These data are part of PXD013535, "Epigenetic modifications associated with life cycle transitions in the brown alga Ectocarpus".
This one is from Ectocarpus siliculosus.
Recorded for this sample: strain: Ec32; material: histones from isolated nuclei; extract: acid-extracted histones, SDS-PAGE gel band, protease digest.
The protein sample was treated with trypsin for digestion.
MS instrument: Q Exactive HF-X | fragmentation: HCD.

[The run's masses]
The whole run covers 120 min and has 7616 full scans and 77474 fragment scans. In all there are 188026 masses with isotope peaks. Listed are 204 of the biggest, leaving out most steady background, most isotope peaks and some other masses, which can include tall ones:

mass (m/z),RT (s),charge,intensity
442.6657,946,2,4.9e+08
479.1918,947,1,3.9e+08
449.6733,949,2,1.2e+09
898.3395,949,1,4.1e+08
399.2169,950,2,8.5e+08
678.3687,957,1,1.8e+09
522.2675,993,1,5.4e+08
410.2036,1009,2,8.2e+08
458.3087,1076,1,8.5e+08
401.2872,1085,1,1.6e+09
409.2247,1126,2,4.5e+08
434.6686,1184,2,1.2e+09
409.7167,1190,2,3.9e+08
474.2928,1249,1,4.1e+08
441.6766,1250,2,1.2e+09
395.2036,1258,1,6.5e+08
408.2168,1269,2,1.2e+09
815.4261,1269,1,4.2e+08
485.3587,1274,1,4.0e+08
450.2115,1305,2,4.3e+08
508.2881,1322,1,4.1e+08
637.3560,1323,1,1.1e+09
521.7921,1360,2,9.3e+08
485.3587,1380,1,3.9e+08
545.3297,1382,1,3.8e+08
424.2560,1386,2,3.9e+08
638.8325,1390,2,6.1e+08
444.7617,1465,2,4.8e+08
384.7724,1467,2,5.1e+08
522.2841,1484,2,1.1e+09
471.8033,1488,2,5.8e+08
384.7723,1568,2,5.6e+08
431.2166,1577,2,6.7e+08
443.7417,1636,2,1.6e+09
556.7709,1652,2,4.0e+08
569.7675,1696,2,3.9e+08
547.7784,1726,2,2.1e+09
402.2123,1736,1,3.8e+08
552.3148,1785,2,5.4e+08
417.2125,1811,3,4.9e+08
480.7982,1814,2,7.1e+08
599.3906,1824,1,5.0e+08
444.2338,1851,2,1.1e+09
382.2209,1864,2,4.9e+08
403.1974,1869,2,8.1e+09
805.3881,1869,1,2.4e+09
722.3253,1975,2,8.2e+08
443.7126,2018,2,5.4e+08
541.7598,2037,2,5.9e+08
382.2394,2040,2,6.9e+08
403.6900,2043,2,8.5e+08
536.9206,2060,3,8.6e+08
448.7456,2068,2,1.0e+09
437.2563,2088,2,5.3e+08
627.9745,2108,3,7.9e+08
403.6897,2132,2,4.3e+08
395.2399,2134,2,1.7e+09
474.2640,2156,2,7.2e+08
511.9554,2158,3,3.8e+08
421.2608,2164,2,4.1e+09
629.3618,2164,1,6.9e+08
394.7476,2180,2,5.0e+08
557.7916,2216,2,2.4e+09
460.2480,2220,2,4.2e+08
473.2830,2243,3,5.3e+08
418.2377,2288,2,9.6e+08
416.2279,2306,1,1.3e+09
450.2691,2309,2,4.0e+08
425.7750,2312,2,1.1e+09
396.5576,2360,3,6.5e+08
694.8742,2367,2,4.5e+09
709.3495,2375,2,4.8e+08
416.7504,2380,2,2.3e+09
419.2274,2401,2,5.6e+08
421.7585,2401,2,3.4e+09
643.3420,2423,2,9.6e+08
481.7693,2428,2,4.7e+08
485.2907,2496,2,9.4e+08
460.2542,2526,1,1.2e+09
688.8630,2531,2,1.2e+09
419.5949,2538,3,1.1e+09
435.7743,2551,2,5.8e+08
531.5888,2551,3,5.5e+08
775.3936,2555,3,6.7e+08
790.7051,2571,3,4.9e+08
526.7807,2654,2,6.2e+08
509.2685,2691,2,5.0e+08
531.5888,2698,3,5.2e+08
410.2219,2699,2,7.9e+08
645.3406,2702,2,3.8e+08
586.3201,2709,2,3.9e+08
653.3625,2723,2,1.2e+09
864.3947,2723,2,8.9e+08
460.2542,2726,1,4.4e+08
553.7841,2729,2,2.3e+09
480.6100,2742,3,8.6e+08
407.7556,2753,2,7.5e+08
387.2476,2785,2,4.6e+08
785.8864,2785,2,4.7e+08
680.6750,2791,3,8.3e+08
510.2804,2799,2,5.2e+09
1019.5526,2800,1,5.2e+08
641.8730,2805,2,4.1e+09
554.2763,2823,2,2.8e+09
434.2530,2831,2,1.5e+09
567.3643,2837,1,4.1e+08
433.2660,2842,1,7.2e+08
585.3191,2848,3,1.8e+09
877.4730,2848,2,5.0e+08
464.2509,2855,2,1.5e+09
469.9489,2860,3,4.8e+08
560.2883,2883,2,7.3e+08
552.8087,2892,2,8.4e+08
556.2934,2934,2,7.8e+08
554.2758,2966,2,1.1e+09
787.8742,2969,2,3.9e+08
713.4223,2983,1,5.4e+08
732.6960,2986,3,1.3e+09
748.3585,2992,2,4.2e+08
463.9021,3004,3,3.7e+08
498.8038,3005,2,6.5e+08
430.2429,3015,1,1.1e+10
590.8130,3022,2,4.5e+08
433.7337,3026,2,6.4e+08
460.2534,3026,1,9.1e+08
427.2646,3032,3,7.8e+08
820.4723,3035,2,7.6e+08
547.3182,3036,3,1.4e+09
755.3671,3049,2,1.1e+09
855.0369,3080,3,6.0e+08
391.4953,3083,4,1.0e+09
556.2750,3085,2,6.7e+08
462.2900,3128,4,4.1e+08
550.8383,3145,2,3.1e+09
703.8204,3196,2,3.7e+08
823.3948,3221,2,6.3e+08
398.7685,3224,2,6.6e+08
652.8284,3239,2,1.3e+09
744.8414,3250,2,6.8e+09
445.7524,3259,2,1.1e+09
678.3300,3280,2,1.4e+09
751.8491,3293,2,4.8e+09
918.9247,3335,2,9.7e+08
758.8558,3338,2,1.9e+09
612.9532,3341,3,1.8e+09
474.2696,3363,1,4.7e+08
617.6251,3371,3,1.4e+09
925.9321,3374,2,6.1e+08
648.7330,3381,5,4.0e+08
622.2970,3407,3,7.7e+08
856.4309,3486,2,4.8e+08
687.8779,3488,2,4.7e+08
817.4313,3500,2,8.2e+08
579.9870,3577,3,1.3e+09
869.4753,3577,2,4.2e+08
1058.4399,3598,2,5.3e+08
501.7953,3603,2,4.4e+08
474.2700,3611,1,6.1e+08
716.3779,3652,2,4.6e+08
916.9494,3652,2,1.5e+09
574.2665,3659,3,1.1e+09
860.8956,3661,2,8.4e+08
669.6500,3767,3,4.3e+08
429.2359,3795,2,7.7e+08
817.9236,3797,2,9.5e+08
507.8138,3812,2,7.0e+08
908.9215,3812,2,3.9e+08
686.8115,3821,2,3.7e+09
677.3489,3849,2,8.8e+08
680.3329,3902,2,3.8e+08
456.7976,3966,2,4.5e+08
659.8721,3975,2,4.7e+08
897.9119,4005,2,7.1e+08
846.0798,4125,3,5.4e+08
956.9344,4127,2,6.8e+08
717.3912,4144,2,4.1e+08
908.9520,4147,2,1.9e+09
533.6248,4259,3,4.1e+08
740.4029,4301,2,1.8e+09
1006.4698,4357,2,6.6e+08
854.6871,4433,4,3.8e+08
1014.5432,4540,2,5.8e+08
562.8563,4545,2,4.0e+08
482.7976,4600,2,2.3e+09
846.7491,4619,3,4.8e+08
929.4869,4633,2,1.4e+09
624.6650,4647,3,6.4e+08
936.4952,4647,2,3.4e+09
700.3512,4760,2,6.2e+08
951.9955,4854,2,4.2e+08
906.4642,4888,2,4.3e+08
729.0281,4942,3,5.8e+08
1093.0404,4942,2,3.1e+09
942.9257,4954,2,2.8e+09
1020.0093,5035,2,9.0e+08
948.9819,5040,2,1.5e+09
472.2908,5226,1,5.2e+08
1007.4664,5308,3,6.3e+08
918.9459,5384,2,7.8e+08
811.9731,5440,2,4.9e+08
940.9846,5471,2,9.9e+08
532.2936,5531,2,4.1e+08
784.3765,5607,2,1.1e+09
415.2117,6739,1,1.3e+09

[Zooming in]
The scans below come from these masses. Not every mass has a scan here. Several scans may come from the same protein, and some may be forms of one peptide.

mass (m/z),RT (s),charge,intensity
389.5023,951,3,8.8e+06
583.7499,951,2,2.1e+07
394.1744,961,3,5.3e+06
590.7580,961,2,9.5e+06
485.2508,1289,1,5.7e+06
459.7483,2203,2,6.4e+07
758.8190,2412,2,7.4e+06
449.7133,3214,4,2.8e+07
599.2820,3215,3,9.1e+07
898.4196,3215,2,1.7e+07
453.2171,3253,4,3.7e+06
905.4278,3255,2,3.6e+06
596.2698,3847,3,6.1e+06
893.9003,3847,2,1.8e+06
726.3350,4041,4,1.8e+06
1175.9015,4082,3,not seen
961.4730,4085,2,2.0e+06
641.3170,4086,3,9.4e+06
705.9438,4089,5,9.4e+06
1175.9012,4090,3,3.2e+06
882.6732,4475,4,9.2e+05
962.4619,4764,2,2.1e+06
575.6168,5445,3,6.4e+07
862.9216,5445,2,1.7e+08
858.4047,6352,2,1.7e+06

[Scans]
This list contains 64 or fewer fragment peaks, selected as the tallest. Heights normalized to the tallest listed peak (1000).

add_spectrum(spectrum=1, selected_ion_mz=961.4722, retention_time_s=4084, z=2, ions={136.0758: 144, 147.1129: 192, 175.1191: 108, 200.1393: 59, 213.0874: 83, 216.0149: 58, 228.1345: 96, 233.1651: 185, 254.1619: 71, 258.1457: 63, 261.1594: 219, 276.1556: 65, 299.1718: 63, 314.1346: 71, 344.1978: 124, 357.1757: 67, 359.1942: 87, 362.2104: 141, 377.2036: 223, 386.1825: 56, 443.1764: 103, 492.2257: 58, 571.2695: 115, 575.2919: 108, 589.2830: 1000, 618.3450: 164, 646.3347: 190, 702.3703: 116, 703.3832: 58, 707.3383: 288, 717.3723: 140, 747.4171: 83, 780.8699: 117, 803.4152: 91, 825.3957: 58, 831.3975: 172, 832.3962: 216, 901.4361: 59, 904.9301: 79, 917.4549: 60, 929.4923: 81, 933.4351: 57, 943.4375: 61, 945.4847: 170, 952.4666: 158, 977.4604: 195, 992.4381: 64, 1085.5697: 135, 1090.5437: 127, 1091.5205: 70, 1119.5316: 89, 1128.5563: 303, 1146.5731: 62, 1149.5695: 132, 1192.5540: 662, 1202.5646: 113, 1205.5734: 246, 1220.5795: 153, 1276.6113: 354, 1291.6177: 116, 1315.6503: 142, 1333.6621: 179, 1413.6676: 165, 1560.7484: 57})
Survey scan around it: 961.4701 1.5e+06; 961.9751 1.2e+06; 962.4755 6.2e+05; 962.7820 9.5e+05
Candidate peptides:
* LFTFHADIC[Propionamide]TLPDTEK | 0.90
Fragment ions:
- y1+, 147.1129
- int PD, 213.0874
- a2+, 233.1651
- y2-H2O+, 258.1457
- b2+, 261.1594
- y2+, 276.1556
- int PDT, 314.1346
- b3-H2O+, 344.1978
- y3-H2O+, 359.1942
- b3+, 362.2104
- y3+, 377.2036
- int TFH, 386.1825
- int PDTE, 443.1764
- y4+, 492.2257
- y5-H2O+, 571.2695
- y5+, 589.2830
- a5+, 618.3450
- b5+, 646.3347
- y6+, 702.3703
- y12++, 707.3383
- b6+, 717.3723
- y13++, 780.8699
- y7+, 803.4152
- y14++, 831.3975
- b7+, 832.3962
- y15++, 904.9301
- b8+, 945.4847
- prec-H2O++, 952.4666
- y8+, 977.4604
- y9+, 1090.5437
- b9+, 1119.5316
- b10-H2O+, 1202.5646
- y10+, 1205.5734
- b10+, 1220.5795
- y11+, 1276.6113
- b11-H2O+, 1315.6503
- b11+, 1333.6621
- y12+, 1413.6676
- y13+, 1560.7484

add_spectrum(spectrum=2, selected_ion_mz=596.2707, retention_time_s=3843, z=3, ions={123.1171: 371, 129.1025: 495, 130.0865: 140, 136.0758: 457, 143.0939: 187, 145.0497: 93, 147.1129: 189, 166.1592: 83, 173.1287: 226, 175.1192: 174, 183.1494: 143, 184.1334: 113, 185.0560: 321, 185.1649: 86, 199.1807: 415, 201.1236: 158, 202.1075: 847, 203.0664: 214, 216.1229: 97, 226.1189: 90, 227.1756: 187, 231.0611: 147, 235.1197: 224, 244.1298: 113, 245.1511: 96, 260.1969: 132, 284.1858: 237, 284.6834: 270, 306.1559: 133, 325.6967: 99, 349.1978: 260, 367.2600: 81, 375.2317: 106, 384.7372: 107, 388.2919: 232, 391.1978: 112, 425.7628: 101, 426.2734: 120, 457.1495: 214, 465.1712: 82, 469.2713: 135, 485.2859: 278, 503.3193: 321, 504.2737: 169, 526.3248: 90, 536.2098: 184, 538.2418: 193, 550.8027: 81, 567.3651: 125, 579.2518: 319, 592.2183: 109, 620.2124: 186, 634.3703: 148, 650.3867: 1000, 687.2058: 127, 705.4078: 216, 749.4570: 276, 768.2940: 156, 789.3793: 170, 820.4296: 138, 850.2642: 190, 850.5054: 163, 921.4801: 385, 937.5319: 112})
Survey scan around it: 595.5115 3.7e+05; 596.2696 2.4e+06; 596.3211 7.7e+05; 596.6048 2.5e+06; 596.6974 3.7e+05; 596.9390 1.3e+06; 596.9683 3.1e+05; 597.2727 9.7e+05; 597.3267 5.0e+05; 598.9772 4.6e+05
Candidate peptides:
* DDPHAC[Trioxidation]YSTVFDKLK | 0.90
Fragment ions:
- y1-H2O+, 129.1025
- y1-NH3+, 130.0865
- Imm-Y, 136.0758
- y1+, 147.1129
- a2+, 203.0664
- b2+, 231.0611
- y2+, 260.1969
- int PHA, 306.1559
- y5++, 325.6967
- y6++, 375.2317
- y3+, 388.2919
- int FDK, 391.1978
- int PHAC[Trioxidation], 457.1495
- b4+, 465.1712
- y8++, 469.2713
- y4+, 503.3193
- b5+, 536.2098
- y9++, 550.8027
- int PHAC[Trioxidation]Y, 620.2124
- y5+, 650.3867
- b6+, 687.2058
- y6+, 749.4570
- b7+, 850.2642
- y7+, 850.5054
- y8+, 937.5319

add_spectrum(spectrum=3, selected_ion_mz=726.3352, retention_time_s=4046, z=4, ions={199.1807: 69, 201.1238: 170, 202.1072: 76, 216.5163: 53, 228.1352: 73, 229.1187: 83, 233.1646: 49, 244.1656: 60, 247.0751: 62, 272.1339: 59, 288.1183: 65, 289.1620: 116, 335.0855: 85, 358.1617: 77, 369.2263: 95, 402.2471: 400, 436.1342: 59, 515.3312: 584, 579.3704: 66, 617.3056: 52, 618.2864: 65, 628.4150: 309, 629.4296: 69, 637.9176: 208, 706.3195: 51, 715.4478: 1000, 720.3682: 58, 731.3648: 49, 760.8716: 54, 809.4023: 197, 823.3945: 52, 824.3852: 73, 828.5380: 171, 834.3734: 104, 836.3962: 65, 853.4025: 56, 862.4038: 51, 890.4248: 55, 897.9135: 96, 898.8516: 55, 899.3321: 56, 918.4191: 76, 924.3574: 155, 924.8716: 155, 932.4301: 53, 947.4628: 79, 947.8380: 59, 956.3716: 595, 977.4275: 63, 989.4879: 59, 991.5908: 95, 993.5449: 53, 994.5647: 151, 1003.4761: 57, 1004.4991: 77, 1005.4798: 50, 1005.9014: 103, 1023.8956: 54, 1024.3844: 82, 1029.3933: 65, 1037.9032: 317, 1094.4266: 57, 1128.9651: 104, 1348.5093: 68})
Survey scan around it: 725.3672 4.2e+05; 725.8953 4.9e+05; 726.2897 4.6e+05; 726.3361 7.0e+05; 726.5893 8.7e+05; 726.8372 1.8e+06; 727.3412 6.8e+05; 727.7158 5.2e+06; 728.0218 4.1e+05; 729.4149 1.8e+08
Candidate peptides:
* C[Propionamide]C[Carbamidomethyl]TKPESERM[Oxidation]PC[Carbamidomethyl]TEDYLSLILNR | 0.35
Fragment ions:
- int LS, 201.1238
- int LN, 228.1352
- y2-NH3+, 272.1339
- y2+, 289.1620
- b2+, 335.0855
- y3+, 402.2471
- b3+, 436.1342
- y4+, 515.3312
- y5+, 628.4150
- b15+++, 637.9176
- y6+, 715.4478
- y7+, 828.5380
- b20+++, 834.3734
- y14-NH3++, 862.4038
- b14++, 898.8516
- b15++, 956.3716
- y8+, 991.5908
- b16-NH3++, 1029.3933
- b16++, 1037.9032
- b18-H2O++, 1128.9651

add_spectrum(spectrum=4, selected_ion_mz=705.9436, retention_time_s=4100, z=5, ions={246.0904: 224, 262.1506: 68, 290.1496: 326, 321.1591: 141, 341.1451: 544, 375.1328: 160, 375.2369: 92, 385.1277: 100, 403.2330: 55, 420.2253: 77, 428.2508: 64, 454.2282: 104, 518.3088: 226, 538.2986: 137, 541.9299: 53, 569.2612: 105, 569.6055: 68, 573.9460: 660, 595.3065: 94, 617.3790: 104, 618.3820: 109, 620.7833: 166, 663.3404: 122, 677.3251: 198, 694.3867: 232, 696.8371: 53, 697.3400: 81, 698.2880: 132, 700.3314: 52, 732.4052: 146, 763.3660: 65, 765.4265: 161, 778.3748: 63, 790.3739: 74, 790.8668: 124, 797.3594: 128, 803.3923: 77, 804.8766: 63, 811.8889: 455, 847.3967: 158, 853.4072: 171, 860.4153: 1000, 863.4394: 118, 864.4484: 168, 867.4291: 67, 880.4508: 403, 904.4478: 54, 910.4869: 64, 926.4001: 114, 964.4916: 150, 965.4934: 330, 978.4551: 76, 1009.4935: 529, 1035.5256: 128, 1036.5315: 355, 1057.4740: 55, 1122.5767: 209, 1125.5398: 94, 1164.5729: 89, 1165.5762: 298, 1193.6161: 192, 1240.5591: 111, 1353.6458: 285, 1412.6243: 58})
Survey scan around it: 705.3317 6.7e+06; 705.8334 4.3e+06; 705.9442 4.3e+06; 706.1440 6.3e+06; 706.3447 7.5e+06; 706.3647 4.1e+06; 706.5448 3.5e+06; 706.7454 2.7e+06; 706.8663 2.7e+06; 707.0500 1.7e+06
Candidate peptides:
* SHC[Carbamidomethyl]IAEVEKDAIPENLPPLTADFAEDKDVC[Propionamide]K | 0.75
Fragment ions:
- y2+, 321.1591
- int PEN, 341.1451
- b3+, 385.1277
- y3+, 420.2253
- int KDAI, 428.2508
- int IPEN, 454.2282
- y15+++, 573.9460
- int PPLTAD, 595.3065
- b11++, 620.7833
- b12++, 677.3251
- b6+, 698.2880
- y13++, 763.3660
- y6+, 778.3748
- b14++, 790.3739
- b7+, 797.3594
- y14++, 811.8889
- b15++, 847.3967
- y15++, 860.4153
- y23+++, 867.4291
- b8+, 926.4001
- y8+, 978.4551
- b11+, 1240.5591
- b12+, 1353.6458
- y12+, 1412.6243

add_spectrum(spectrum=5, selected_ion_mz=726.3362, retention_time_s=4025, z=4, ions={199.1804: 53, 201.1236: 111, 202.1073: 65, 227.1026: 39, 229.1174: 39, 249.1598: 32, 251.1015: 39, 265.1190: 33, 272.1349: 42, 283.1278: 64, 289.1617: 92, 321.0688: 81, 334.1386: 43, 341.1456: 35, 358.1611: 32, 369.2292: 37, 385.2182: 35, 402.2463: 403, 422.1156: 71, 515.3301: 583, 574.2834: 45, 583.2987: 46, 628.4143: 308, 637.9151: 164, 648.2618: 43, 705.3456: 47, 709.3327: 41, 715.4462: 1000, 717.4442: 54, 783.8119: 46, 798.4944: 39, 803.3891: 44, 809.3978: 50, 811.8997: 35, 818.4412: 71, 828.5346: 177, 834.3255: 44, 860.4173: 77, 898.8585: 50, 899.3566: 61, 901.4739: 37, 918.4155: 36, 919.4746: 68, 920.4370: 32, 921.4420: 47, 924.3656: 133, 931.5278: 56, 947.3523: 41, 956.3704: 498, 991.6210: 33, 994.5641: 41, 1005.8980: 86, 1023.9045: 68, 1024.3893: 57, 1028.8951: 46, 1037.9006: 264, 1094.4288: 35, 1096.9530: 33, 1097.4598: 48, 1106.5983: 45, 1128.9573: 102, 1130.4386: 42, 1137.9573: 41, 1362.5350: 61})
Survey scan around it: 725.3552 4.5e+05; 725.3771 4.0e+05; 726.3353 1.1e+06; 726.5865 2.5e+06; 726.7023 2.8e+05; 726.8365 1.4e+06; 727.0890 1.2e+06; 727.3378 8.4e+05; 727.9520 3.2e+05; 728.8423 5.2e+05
Candidate peptides:
* C[Carbamidomethyl]C[Carbamidomethyl]TKPESERM[Oxidation]PC[Propionamide]TEDYLSLILNR | 0.70
Fragment ions:
- int LS, 201.1236
- int PE, 227.1026
- y2-NH3+, 272.1349
- y2+, 289.1617
- b2+, 321.0688
- y3-NH3+, 385.2182
- y3+, 402.2463
- b3+, 422.1156
- y4+, 515.3301
- y5+, 628.4143
- b15+++, 637.9151
- b10++, 648.2618
- y6+, 715.4462
- b12++, 783.8119
- y7+, 828.5346
- b14++, 898.8585
- b14++ isotope, 899.3566
- b15++, 956.3704
- b16-H2O++, 1028.8951
- b16++, 1037.9006
- b18-H2O++, 1128.9573
- b18++, 1137.9573

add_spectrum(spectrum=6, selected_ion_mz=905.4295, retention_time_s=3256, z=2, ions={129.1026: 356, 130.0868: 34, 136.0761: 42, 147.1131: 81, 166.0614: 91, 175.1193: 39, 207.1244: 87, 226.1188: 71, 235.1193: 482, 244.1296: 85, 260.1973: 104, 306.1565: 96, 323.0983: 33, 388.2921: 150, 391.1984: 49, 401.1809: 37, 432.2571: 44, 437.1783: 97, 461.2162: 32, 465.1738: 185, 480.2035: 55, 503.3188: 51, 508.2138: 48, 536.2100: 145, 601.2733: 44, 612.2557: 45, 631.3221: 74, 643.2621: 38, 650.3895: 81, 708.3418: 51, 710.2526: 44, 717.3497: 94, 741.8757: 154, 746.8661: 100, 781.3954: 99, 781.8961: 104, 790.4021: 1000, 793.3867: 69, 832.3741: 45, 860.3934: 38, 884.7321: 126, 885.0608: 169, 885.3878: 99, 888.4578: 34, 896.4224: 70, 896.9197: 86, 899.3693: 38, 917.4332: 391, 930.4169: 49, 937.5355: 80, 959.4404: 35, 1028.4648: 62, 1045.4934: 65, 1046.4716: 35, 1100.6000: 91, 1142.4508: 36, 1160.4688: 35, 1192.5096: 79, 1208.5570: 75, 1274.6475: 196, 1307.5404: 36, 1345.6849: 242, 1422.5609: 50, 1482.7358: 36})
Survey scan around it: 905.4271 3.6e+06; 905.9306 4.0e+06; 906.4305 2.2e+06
Against scan 2, this peptide measures about 23.05 Da heavier. Recurring here: that scan's b4+, b5+, y1+, y2+, y3+, y4+, y5+ and y8+. Shifted by that mass: scan 2's b6+ to 710.2526.
Candidate peptides:
* DDPHAC[Propionamide]YSTVFDKLK | 0.90
Fragment ions:
- y1-H2O+, 129.1026
- y1-NH3+, 130.0868
- Imm-Y, 136.0761
- y1+, 147.1131
- int PH-CO, 207.1244
- int PH, 235.1193
- int DK, 244.1296
- y2+, 260.1973
- int PHA, 306.1565
- y3+, 388.2921
- int FDK, 391.1984
- a4+, 437.1783
- b4+, 465.1738
- int PHAC[Propionamide], 480.2035
- y4+, 503.3188
- a5+, 508.2138
- b5+, 536.2100
- int PHAC[Propionamide]Y, 643.2621
- y5+, 650.3895
- b6+, 710.2526
- y12++, 741.8757
- y13-H2O++, 781.3954
- y13-H2O++ isotope, 781.8961
- y13++, 790.4021
- b14++, 832.3741
- prec-H2O++, 896.4224
- prec-NH3++, 896.9197
- y8+, 937.5355
- y9+, 1100.6000
- b10-H2O+, 1142.4508
- b10+, 1160.4688
- y10+, 1274.6475
- b11+, 1307.5404
- y11+, 1345.6849
- b12+, 1422.5609
- y12+, 1482.7358

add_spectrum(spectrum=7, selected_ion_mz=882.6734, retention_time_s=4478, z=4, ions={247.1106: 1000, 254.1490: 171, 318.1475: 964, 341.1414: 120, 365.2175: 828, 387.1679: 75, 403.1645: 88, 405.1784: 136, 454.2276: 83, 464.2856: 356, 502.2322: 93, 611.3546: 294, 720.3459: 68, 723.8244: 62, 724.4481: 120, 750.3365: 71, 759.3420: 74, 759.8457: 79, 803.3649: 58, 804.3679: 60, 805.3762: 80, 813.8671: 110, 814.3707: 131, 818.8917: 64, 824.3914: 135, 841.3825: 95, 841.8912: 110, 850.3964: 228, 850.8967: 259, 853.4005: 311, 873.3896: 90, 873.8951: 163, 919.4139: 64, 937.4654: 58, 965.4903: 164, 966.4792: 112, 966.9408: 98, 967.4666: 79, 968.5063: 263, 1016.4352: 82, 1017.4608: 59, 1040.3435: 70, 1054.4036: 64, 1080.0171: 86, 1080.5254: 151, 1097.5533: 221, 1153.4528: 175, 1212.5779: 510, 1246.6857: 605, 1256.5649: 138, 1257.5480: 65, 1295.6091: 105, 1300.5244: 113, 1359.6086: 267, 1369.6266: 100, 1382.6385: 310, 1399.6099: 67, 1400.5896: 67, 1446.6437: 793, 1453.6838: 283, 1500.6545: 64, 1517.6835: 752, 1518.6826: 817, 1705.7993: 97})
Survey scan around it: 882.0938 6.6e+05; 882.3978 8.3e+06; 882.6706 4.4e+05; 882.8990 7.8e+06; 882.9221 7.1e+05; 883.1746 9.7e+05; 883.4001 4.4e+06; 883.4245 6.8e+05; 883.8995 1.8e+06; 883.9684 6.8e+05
Candidate peptides: none found

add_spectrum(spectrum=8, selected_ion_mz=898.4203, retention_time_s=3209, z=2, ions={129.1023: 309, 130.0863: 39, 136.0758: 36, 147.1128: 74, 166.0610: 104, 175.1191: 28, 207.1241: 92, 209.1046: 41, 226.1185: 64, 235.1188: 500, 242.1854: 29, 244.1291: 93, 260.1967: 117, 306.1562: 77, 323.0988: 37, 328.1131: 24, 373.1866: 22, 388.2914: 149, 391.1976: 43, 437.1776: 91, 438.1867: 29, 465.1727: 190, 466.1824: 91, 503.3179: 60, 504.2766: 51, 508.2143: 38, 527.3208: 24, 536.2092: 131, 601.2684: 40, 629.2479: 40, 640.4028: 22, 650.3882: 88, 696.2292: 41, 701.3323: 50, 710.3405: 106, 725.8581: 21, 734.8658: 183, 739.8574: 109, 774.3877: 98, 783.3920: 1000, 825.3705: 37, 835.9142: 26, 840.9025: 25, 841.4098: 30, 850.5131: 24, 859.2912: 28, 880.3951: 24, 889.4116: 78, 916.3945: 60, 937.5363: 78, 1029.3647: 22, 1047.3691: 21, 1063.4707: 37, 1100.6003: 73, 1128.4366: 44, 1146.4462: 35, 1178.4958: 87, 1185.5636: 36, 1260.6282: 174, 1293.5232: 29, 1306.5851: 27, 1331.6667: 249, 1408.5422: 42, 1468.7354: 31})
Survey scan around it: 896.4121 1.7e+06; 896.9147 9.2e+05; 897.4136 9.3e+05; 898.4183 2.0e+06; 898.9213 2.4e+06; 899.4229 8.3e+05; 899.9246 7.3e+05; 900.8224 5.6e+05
Relative to scan 2, the neutral mass is about 9.04 Da heavier. Shared peaks include scan 2's b5+, y1+, y2+, y3+, y4+, y5+, y7+ and y8+. Shifted by that mass: that scan's b7+ to 859.2912.
Candidate peptides:
* DDPHAC[Carbamidomethyl]YSTVFDKLK | 0.99
Fragment ions:
- y1-H2O+, 129.1023
- y1-NH3+, 130.0863
- Imm-Y, 136.0758
- y1+, 147.1128
- int PH-CO, 207.1241
- int HA, 209.1046
- int PH, 235.1188
- y2-H2O+, 242.1854
- int DK, 244.1291
- y2+, 260.1967
- int PHA, 306.1562
- b3+, 328.1131
- y3+, 388.2914
- int FDK, 391.1976
- a4+, 437.1776
- b4+, 465.1727
- y4+, 503.3179
- a5+, 508.2143
- b5+, 536.2092
- int PHAC[Carbamidomethyl]Y, 629.2479
- y5+, 650.3882
- y12-H2O++, 725.8581
- y12++, 734.8658
- y13-H2O++, 774.3877
- y13++, 783.3920
- b14++, 825.3705
- y14++, 840.9025
- y14++ isotope, 841.4098
- y7+, 850.5131
- b7+, 859.2912
- prec-H2O++, 889.4116
- y8+, 937.5363
- b9-H2O+, 1029.3647
- b9+, 1047.3691
- y9+, 1100.6003
- b10-H2O+, 1128.4366
- b10+, 1146.4462
- y10+, 1260.6282
- b11+, 1293.5232
- y11+, 1331.6667
- b12+, 1408.5422
- y12+, 1468.7354

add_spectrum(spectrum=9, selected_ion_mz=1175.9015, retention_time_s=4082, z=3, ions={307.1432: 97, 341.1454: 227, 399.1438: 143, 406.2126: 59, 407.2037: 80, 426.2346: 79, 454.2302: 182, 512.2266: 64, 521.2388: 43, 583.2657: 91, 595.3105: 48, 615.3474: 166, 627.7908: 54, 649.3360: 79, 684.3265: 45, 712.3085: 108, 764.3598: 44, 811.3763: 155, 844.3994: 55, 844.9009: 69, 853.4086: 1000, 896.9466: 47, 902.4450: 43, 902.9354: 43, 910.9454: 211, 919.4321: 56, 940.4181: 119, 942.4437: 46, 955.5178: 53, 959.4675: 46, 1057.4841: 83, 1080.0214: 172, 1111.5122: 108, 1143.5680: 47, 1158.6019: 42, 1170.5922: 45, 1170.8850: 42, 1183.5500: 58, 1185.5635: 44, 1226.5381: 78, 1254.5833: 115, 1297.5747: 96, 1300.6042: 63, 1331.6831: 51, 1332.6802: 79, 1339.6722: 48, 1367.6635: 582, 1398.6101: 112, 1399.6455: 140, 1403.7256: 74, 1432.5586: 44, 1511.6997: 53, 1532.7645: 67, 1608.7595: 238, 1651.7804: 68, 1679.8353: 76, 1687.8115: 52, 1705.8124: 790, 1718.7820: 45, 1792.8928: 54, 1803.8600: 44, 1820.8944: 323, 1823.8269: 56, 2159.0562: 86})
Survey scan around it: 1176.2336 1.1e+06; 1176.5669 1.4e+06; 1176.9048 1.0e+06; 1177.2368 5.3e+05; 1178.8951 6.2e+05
Candidate peptides:
* SHC[Propionamide]IAEVEKDAIPENLPPLTADFAEDKDVC[Carbamidomethyl]K | 0.70
Fragment ions:
- y2+, 307.1432
- int PEN, 341.1454
- b3+, 399.1438
- y3+, 406.2126
- int IPEN, 454.2302
- b4+, 512.2266
- y4+, 521.2388
- b5+, 583.2657
- int PPLTAD, 595.3105
- b11++, 627.7908
- y5+, 649.3360
- b6+, 712.3085
- y6+, 764.3598
- b7+, 811.3763
- y15-H2O++, 844.3994
- y15-NH3++, 844.9009
- y15++, 853.4086
- b16++, 910.9454
- b8+, 940.4181
- b17++, 959.4675
- y19++, 1080.0214
- y9+, 1111.5122
- b10+, 1183.5500
- y10+, 1226.5381
- b11+, 1254.5833
- y11+, 1297.5747
- a12+, 1339.6722
- b12+, 1367.6635
- y12+, 1398.6101
- y13+, 1511.6997
- y14+, 1608.7595
- y15-H2O+, 1687.8115
- y15+, 1705.8124
- a16+, 1792.8928
- b16-NH3+, 1803.8600
- b16+, 1820.8944

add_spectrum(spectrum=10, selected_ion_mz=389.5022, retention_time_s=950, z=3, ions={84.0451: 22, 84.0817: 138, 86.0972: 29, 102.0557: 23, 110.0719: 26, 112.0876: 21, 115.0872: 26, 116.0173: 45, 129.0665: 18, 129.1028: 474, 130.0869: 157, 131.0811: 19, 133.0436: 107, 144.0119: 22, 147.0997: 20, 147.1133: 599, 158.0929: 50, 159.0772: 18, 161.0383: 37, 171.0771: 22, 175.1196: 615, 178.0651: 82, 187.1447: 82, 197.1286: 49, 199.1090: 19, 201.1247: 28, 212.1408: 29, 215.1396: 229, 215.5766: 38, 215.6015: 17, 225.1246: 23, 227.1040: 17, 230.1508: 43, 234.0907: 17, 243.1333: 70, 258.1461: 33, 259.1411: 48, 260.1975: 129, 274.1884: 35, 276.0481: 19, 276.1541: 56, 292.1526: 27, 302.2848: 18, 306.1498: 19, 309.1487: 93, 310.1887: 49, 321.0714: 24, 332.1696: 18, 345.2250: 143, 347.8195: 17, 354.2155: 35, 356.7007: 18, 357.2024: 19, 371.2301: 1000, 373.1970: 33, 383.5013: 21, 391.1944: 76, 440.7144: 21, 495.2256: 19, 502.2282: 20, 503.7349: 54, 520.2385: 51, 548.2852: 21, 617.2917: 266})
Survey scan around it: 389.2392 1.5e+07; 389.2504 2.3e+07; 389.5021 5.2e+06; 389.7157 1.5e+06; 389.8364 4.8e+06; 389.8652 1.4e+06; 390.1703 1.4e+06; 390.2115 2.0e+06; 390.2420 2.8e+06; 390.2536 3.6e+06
Candidate peptides:
* C[Carbamidomethyl]C[Carbamidomethyl]TKPESER | 0.99
Fragment ions:
- Imm-E-H2O, 84.0451
- Imm-K-NH3, 84.0817
- Imm-E, 102.0557
- Imm-R-NH3, 112.0876
- a1+, 133.0436
- y1-NH3+, 158.0929
- y1+, 175.1196
- y5++, 309.1487
- b2+, 321.0714
- y6++, 373.1970
- prec-H2O+++, 383.5013
- y3+, 391.1944
- y8-NH3++, 495.2256
- y4-H2O+, 502.2282
- y8++, 503.7349
- y4+, 520.2385
- y5+, 617.2917

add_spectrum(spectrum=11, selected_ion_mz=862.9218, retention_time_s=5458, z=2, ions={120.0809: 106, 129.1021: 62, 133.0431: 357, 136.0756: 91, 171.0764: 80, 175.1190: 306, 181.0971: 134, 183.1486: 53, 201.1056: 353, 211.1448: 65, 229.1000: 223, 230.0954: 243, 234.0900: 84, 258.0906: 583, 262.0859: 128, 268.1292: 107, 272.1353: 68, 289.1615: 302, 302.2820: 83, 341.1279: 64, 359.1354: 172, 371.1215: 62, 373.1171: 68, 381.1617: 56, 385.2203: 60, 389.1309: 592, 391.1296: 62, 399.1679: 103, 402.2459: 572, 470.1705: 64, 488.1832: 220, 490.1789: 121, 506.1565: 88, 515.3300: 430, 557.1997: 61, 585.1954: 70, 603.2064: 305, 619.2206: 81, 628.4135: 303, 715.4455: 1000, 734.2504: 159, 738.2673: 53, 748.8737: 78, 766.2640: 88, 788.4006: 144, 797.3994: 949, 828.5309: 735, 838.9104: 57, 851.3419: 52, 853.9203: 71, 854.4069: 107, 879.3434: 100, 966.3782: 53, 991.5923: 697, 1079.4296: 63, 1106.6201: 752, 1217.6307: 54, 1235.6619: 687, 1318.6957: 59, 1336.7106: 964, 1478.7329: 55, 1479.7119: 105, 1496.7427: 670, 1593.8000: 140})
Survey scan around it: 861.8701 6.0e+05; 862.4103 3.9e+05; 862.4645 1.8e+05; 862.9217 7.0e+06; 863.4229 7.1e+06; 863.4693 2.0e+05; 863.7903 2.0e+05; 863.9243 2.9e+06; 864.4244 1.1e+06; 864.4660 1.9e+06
Candidate peptides:
* MPC[Carbamidomethyl]TEDYLSLILNR | 0.99
Fragment ions:
- Imm-C(cam), 133.0431
- Imm-Y, 136.0756
- y1+, 175.1190
- a2+, 201.1056
- b2+, 229.1000
- int PC[Carbamidomethyl]-CO, 230.0954
- int C[Carbamidomethyl]T-CO, 234.0900
- int PC[Carbamidomethyl], 258.0906
- int C[Carbamidomethyl]T, 262.0859
- y2-NH3+, 272.1353
- y2+, 289.1615
- int PC[Carbamidomethyl]T-H2O, 341.1279
- int PC[Carbamidomethyl]T, 359.1354
- b3-H2O+, 371.1215
- int C[Carbamidomethyl]TE-H2O, 373.1171
- y3-NH3+, 385.2203
- b3+, 389.1309
- int C[Carbamidomethyl]TE, 391.1296
- y3+, 402.2459
- int PC[Carbamidomethyl]TE, 488.1832
- b4+, 490.1789
- int C[Carbamidomethyl]TED, 506.1565
- y4+, 515.3300
- int PC[Carbamidomethyl]TED, 603.2064
- b5+, 619.2206
- y5+, 628.4135
- y6+, 715.4455
- b6+, 734.2504
- y12++, 748.8737
- y13-H2O++, 788.4006
- y13++, 797.3994
- y7+, 828.5309
- prec-H2O++, 853.9203
- prec-NH3++, 854.4069
- y8+, 991.5923
- y9+, 1106.6201
- y10+, 1235.6619
- y11-H2O+, 1318.6957
- y11+, 1336.7106
- y12-H2O+, 1478.7329
- y12-NH3+, 1479.7119
- y12+, 1496.7427
- y13+, 1593.8000

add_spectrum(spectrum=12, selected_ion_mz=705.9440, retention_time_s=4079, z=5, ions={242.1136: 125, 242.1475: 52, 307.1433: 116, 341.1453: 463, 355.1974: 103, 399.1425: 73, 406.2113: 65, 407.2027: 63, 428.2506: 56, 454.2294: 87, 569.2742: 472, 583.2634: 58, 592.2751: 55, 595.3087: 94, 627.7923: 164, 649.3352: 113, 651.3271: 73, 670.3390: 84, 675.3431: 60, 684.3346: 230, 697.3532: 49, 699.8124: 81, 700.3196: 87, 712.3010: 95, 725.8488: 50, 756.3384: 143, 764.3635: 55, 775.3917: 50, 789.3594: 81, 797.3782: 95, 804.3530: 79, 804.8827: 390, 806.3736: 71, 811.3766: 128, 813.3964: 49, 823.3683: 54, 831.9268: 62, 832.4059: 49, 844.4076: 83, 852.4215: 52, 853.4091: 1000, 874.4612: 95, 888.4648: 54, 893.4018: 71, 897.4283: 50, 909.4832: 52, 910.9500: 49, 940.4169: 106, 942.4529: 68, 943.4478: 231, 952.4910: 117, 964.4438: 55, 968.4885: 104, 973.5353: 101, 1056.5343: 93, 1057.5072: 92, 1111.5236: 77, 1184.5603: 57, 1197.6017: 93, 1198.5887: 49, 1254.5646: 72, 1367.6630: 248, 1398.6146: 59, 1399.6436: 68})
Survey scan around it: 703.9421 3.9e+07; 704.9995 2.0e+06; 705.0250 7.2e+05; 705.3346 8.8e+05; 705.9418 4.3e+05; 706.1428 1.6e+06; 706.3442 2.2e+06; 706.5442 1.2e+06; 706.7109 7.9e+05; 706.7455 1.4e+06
Candidate peptides:
* SHC[Propionamide]IAEVEKDAIPENLPPLTADFAEDKDVC[Carbamidomethyl]K | 0.70
Fragment ions:
- y2+, 307.1433
- int PEN, 341.1453
- b3+, 399.1425
- y3+, 406.2113
- int KDAI, 428.2506
- int IPEN, 454.2294
- y15+++, 569.2742
- b5+, 583.2634
- b10++, 592.2751
- int PPLTAD, 595.3087
- b11++, 627.7923
- y5+, 649.3352
- b12++, 684.3346
- y12++, 699.8124
- y12++ isotope, 700.3196
- b6+, 712.3010
- y6+, 764.3635
- b14++, 797.3782
- y14++, 804.8827
- b7+, 811.3766
- y15-H2O++, 844.4076
- y15++, 853.4091
- y7+, 893.4018
- b16++, 910.9500
- b8+, 940.4169
- y8+, 964.4438
- b11+, 1254.5646
- b12+, 1367.6630
- y12+, 1398.6146

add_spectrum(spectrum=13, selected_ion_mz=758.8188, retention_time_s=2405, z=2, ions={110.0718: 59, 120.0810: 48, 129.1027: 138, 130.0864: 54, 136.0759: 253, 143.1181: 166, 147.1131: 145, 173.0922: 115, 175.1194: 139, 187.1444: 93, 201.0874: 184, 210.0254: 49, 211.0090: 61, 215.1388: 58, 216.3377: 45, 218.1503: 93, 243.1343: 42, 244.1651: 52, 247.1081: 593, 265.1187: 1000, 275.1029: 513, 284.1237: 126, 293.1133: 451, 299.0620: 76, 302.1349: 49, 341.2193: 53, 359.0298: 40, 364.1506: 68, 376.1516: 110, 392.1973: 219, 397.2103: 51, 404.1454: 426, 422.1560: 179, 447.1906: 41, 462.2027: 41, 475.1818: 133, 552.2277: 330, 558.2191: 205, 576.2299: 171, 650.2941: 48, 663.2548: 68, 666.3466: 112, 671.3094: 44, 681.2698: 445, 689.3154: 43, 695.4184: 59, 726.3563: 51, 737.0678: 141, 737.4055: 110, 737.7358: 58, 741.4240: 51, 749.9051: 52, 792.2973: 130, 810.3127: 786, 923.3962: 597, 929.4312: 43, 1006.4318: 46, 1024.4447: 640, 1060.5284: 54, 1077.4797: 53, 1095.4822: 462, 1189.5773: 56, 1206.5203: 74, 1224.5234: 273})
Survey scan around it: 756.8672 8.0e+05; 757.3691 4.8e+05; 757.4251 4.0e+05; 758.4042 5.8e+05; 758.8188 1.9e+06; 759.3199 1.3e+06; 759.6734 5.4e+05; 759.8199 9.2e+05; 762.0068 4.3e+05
Candidate peptides:
* EYEATLEEC[Carbamidomethyl]C[Propionamide]AK | 0.90
Fragment ions:
- y1-H2O+, 129.1027
- y1-NH3+, 130.0864
- Imm-Y, 136.0759
- y1+, 147.1131
- int AT, 173.0922
- int TL-CO, 187.1444
- int EA, 201.0874
- int TL, 215.1388
- y2+, 218.1503
- int LE, 243.1343
- a2+, 265.1187
- b2-H2O+, 275.1029
- int EAT-H2O, 284.1237
- b2+, 293.1133
- int EAT, 302.1349
- int YEA, 364.1506
- y3+, 392.1973
- b3-H2O+, 404.1454
- b3+, 422.1560
- y7++, 462.2027
- b4-H2O+, 475.1818
- y4+, 552.2277
- b5-H2O+, 576.2299
- y5-H2O+, 663.2548
- y5+, 681.2698
- b6-H2O+, 689.3154
- y6-H2O+, 792.2973
- y6+, 810.3127
- y7+, 923.3962
- y8-H2O+, 1006.4318
- y8+, 1024.4447
- y9-H2O+, 1077.4797
- y9+, 1095.4822
- y10-H2O+, 1206.5203
- y10+, 1224.5234

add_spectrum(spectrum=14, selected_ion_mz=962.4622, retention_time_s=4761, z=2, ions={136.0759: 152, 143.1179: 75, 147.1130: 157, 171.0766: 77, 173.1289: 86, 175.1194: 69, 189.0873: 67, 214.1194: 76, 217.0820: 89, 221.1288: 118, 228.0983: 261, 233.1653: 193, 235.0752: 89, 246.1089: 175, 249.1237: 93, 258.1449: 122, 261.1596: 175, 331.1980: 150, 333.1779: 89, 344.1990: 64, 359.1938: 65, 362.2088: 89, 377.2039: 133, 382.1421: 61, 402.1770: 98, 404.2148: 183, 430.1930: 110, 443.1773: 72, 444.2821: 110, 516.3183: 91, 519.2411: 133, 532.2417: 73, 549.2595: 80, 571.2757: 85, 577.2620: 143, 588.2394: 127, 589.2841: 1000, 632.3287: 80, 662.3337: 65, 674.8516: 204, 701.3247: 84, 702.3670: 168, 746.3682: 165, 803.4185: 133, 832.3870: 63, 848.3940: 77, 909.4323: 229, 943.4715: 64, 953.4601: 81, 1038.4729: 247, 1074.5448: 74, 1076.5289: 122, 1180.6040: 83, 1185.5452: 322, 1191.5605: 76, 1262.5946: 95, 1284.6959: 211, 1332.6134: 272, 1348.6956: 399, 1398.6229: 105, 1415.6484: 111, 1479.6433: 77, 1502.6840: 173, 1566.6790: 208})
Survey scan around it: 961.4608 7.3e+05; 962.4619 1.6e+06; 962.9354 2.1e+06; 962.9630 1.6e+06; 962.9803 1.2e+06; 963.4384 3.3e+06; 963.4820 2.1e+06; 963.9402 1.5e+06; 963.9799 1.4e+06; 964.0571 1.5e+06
Against scan 1, the neutral mass is about 1.98 Da heavier. Shared peaks include that scan's b2+, b3+, y1+, y3+, y5+, y6+ and y7+. Shifted by that mass, divided by the ion's charge: scan 1's y12+ to 1415.6484, y14++ to 832.3870.
Candidate peptides:
* LFTFH[Oxidation]ADIC[Carbamidomethyl]TLPDTEK | 0.90
Fragment ions:
- y1+, 147.1130
- a2+, 233.1653
- y2-H2O+, 258.1449
- b2+, 261.1596
- b3-H2O+, 344.1990
- y3-H2O+, 359.1938
- b3+, 362.2088
- y3+, 377.2039
- int TFH[Oxidation], 402.1770
- int PDTE, 443.1773
- y5-H2O+, 571.2757
- y5+, 589.2841
- b5+, 662.3337
- y6+, 702.3670
- y7+, 803.4185
- y14++, 832.3870
- b7+, 848.3940
- b8-H2O+, 943.4715
- prec-H2O++, 953.4601
- y9+, 1076.5289
- y10+, 1191.5605
- y11+, 1262.5946
- y12-NH3+, 1398.6229
- y12+, 1415.6484

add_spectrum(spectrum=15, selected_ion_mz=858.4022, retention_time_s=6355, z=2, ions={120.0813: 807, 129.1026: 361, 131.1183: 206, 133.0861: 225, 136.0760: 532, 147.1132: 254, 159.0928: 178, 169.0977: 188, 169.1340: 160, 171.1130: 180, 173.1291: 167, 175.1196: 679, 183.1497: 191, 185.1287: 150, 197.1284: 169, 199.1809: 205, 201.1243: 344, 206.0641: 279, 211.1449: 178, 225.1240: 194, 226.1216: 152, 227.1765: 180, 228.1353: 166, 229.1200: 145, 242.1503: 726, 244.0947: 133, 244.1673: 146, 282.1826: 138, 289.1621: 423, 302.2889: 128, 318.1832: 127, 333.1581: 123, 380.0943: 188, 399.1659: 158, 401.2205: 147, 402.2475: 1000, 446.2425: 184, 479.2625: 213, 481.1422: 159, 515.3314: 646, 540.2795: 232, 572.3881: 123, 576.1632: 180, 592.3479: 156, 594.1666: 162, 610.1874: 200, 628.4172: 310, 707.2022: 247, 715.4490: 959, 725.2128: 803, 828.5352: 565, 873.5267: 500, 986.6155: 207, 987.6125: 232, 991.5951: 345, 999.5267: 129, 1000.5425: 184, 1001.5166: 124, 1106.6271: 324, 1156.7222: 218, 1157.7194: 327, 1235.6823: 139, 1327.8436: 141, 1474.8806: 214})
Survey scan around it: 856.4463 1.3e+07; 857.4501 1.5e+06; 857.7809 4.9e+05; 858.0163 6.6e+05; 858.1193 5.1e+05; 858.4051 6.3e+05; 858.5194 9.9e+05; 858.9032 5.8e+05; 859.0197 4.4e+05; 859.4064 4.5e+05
Compared with scan 11, the neutral mass is about 9.04 Da lighter. Recurring here: scan 11's y3+, y4+, y5+, y6+, y7+, y8+, y9+ and y10+. Shifted by that mass: that scan's b3+ to 380.0943, b4+ to 481.1422, b5+ to 610.1874, b6+ to 725.2128.
Candidate peptides:
* MPC[Trioxidation]TEDYLSLILNR | 0.85
Fragment ions:
- Imm-Y, 136.0760
- int LS-CO, 173.1291
- y1+, 175.1196
- int LI-CO, 199.1809
- int LS, 201.1243
- int LI, 227.1765
- int LN, 228.1353
- y2+, 289.1621
- b3+, 380.0943
- y3+, 402.2475
- b4+, 481.1422
- y4+, 515.3314
- b5+, 610.1874
- y5+, 628.4172
- b6-H2O+, 707.2022
- y6+, 715.4490
- b6+, 725.2128
- y7+, 828.5352
- y8+, 991.5951
- y9+, 1106.6271
- y10+, 1235.6823

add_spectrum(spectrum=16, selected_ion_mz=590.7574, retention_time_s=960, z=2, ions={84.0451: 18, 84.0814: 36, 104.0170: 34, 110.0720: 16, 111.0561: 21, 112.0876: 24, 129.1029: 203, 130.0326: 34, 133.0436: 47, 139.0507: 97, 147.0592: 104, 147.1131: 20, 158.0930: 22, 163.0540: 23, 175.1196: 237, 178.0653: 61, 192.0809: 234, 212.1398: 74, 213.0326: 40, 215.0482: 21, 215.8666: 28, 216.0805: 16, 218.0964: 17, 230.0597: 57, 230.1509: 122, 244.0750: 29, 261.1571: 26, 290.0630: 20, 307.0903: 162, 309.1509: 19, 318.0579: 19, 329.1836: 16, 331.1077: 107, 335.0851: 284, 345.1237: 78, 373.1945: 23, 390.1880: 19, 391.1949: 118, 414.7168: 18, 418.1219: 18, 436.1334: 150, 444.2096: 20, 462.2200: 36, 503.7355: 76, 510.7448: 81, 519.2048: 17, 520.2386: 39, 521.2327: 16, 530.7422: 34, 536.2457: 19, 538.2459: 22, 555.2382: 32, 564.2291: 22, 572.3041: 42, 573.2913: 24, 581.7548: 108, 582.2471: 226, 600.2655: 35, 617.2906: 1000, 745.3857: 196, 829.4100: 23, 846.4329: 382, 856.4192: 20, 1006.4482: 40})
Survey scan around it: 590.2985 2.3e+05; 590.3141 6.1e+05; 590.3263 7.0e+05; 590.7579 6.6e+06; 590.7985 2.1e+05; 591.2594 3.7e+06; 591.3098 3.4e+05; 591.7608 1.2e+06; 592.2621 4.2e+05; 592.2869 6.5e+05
Relative to scan 10, this peptide measures about 14.02 Da heavier. Recurring here: scan 10's y1+, y3+, y4+, y5+, y5++, y6++ and y8++. Moved by the same mass: that scan's b2+ to 335.0851.
Candidate peptides:
* C[Propionamide]C[Carbamidomethyl]TKPESER | 0.90
Fragment ions:
- Imm-E-H2O, 84.0451
- Imm-K-NH3, 84.0814
- Imm-R-NH3, 112.0876
- Imm-C(cam), 133.0436
- a1+, 147.0592
- y1-NH3+, 158.0930
- y1+, 175.1196
- int TK-H2O, 212.1398
- int TK, 230.1509
- a2+, 307.0903
- y5++, 309.1509
- b2+, 335.0851
- y6++, 373.1945
- y3+, 391.1949
- y7-H2O++, 414.7168
- b3-H2O+, 418.1219
- b3+, 436.1334
- y8++, 503.7355
- y4+, 520.2386
- b4+, 564.2291
- prec-H2O++, 581.7548
- prec-NH3++, 582.2471
- y5-NH3+, 600.2655
- y5+, 617.2906
- y6+, 745.3857
- y7-NH3+, 829.4100
- y7+, 846.4329

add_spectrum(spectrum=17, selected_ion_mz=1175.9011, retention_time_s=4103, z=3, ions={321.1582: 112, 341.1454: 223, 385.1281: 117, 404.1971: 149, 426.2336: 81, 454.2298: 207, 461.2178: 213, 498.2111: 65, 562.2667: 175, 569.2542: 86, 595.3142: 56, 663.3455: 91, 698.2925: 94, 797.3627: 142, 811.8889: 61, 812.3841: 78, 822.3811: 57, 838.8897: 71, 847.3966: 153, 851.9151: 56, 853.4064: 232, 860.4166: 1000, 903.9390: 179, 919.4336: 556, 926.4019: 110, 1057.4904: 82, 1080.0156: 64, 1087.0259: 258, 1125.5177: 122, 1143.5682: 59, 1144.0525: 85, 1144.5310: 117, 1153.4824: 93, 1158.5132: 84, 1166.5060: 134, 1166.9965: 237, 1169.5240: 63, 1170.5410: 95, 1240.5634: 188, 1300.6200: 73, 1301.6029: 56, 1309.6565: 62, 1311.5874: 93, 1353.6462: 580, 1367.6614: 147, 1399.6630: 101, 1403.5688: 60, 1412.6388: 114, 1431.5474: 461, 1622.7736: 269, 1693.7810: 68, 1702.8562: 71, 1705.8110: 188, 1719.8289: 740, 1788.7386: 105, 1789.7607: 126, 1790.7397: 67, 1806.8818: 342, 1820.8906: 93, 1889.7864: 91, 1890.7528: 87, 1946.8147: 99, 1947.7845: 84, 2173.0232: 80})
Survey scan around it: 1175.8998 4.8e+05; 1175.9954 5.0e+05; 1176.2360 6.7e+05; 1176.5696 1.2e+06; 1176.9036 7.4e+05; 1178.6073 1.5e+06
Candidate peptides:
* SHC[Carbamidomethyl]IAEVEKDAIPENLPPLTADFAEDKDVC[Propionamide]K | 0.75
Fragment ions:
- y2+, 321.1582
- int PEN, 341.1454
- b3+, 385.1281
- int IPEN, 454.2298
- b4+, 498.2111
- b5+, 569.2542
- y5+, 663.3455
- b6+, 698.2925
- b7+, 797.3627
- y14++, 811.8889
- y14++ isotope, 812.3841
- b15-NH3++, 838.8897
- b15++, 847.3966
- y15++, 860.4166
- b16++, 903.9390
- b8+, 926.4019
- y19++, 1087.0259
- y9+, 1125.5177
- b21++, 1143.5682
- b10+, 1169.5240
- b11+, 1240.5634
- y11+, 1311.5874
- b12+, 1353.6462
- y12+, 1412.6388
- y14+, 1622.7736
- b15+, 1693.7810
- y15+, 1719.8289
- b16+, 1806.8818

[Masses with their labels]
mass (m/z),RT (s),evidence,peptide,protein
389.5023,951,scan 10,C[Carbamidomethyl]C[Carbamidomethyl]TKPESER,"ALB of Bos taurus, a contaminant"
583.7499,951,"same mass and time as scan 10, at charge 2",C[Carbamidomethyl]C[Carbamidomethyl]TKPESER,"ALB of Bos taurus, a contaminant"
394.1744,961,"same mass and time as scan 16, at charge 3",C[Propionamide]C[Carbamidomethyl]TKPESER,"ALB of Bos taurus, a contaminant"
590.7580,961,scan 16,C[Propionamide]C[Carbamidomethyl]TKPESER,"ALB of Bos taurus, a contaminant"
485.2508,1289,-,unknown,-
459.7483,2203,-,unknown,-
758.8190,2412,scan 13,EYEATLEEC[Carbamidomethyl]C[Propionamide]AK,"ALB of Bos taurus, a contaminant"
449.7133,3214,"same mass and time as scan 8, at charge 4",DDPHAC[Carbamidomethyl]YSTVFDKLK,"ALB of Bos taurus, a contaminant"
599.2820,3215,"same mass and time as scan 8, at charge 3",DDPHAC[Carbamidomethyl]YSTVFDKLK,"ALB of Bos taurus, a contaminant"
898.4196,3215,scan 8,DDPHAC[Carbamidomethyl]YSTVFDKLK,"ALB of Bos taurus, a contaminant"
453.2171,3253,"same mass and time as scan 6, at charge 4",DDPHAC[Propionamide]YSTVFDKLK,"ALB of Bos taurus, a contaminant"
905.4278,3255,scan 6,DDPHAC[Propionamide]YSTVFDKLK,"ALB of Bos taurus, a contaminant"
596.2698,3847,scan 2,DDPHAC[Trioxidation]YSTVFDKLK,"ALB of Bos taurus, a contaminant"
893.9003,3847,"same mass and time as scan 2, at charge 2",DDPHAC[Trioxidation]YSTVFDKLK,"ALB of Bos taurus, a contaminant"
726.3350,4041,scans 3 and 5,C[Carbamidomethyl]C[Carbamidomethyl]TKPESERM[Oxidation]PC[Propionamide]TEDYLSLILNR (uncertain),"ALB of Bos taurus, a contaminant, if the peptide is right"
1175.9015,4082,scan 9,SHC[Propionamide]IAEVEKDAIPENLPPLTADFAEDKDVC[Carbamidomethyl]K (uncertain),"ALB of Bos taurus, a contaminant, if the peptide is right"
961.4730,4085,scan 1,LFTFHADIC[Propionamide]TLPDTEK,"ALB of Bos taurus, a contaminant"
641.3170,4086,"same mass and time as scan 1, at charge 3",LFTFHADIC[Propionamide]TLPDTEK,"ALB of Bos taurus, a contaminant"
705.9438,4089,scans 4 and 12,SHC[Carbamidomethyl]IAEVEKDAIPENLPPLTADFAEDKDVC[Propionamide]K (uncertain),"ALB of Bos taurus, a contaminant, if the peptide is right"
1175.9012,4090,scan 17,SHC[Carbamidomethyl]IAEVEKDAIPENLPPLTADFAEDKDVC[Propionamide]K (uncertain),"ALB of Bos taurus, a contaminant, if the peptide is right"
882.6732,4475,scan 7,unknown,-
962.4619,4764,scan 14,LFTFH[Oxidation]ADIC[Carbamidomethyl]TLPDTEK,"ALB of Bos taurus, a contaminant"
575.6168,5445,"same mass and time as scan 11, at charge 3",MPC[Carbamidomethyl]TEDYLSLILNR,"ALB of Bos taurus, a contaminant"
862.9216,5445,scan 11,MPC[Carbamidomethyl]TEDYLSLILNR,"ALB of Bos taurus, a contaminant"
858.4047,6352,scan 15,MPC[Trioxidation]TEDYLSLILNR,"ALB of Bos taurus, a contaminant"

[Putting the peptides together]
- Scans 1, 2, 6, 8, 10, 11, 13, 14, 15 and 16: 5 peptides of Albumin (ALB, P02769, Bos taurus), a common contaminant. These scans cover residues 375-401, 460-482 and 529-544 of its 607 residues. Scans 3, 4, 5, 9, 12 and 17 may belong here too.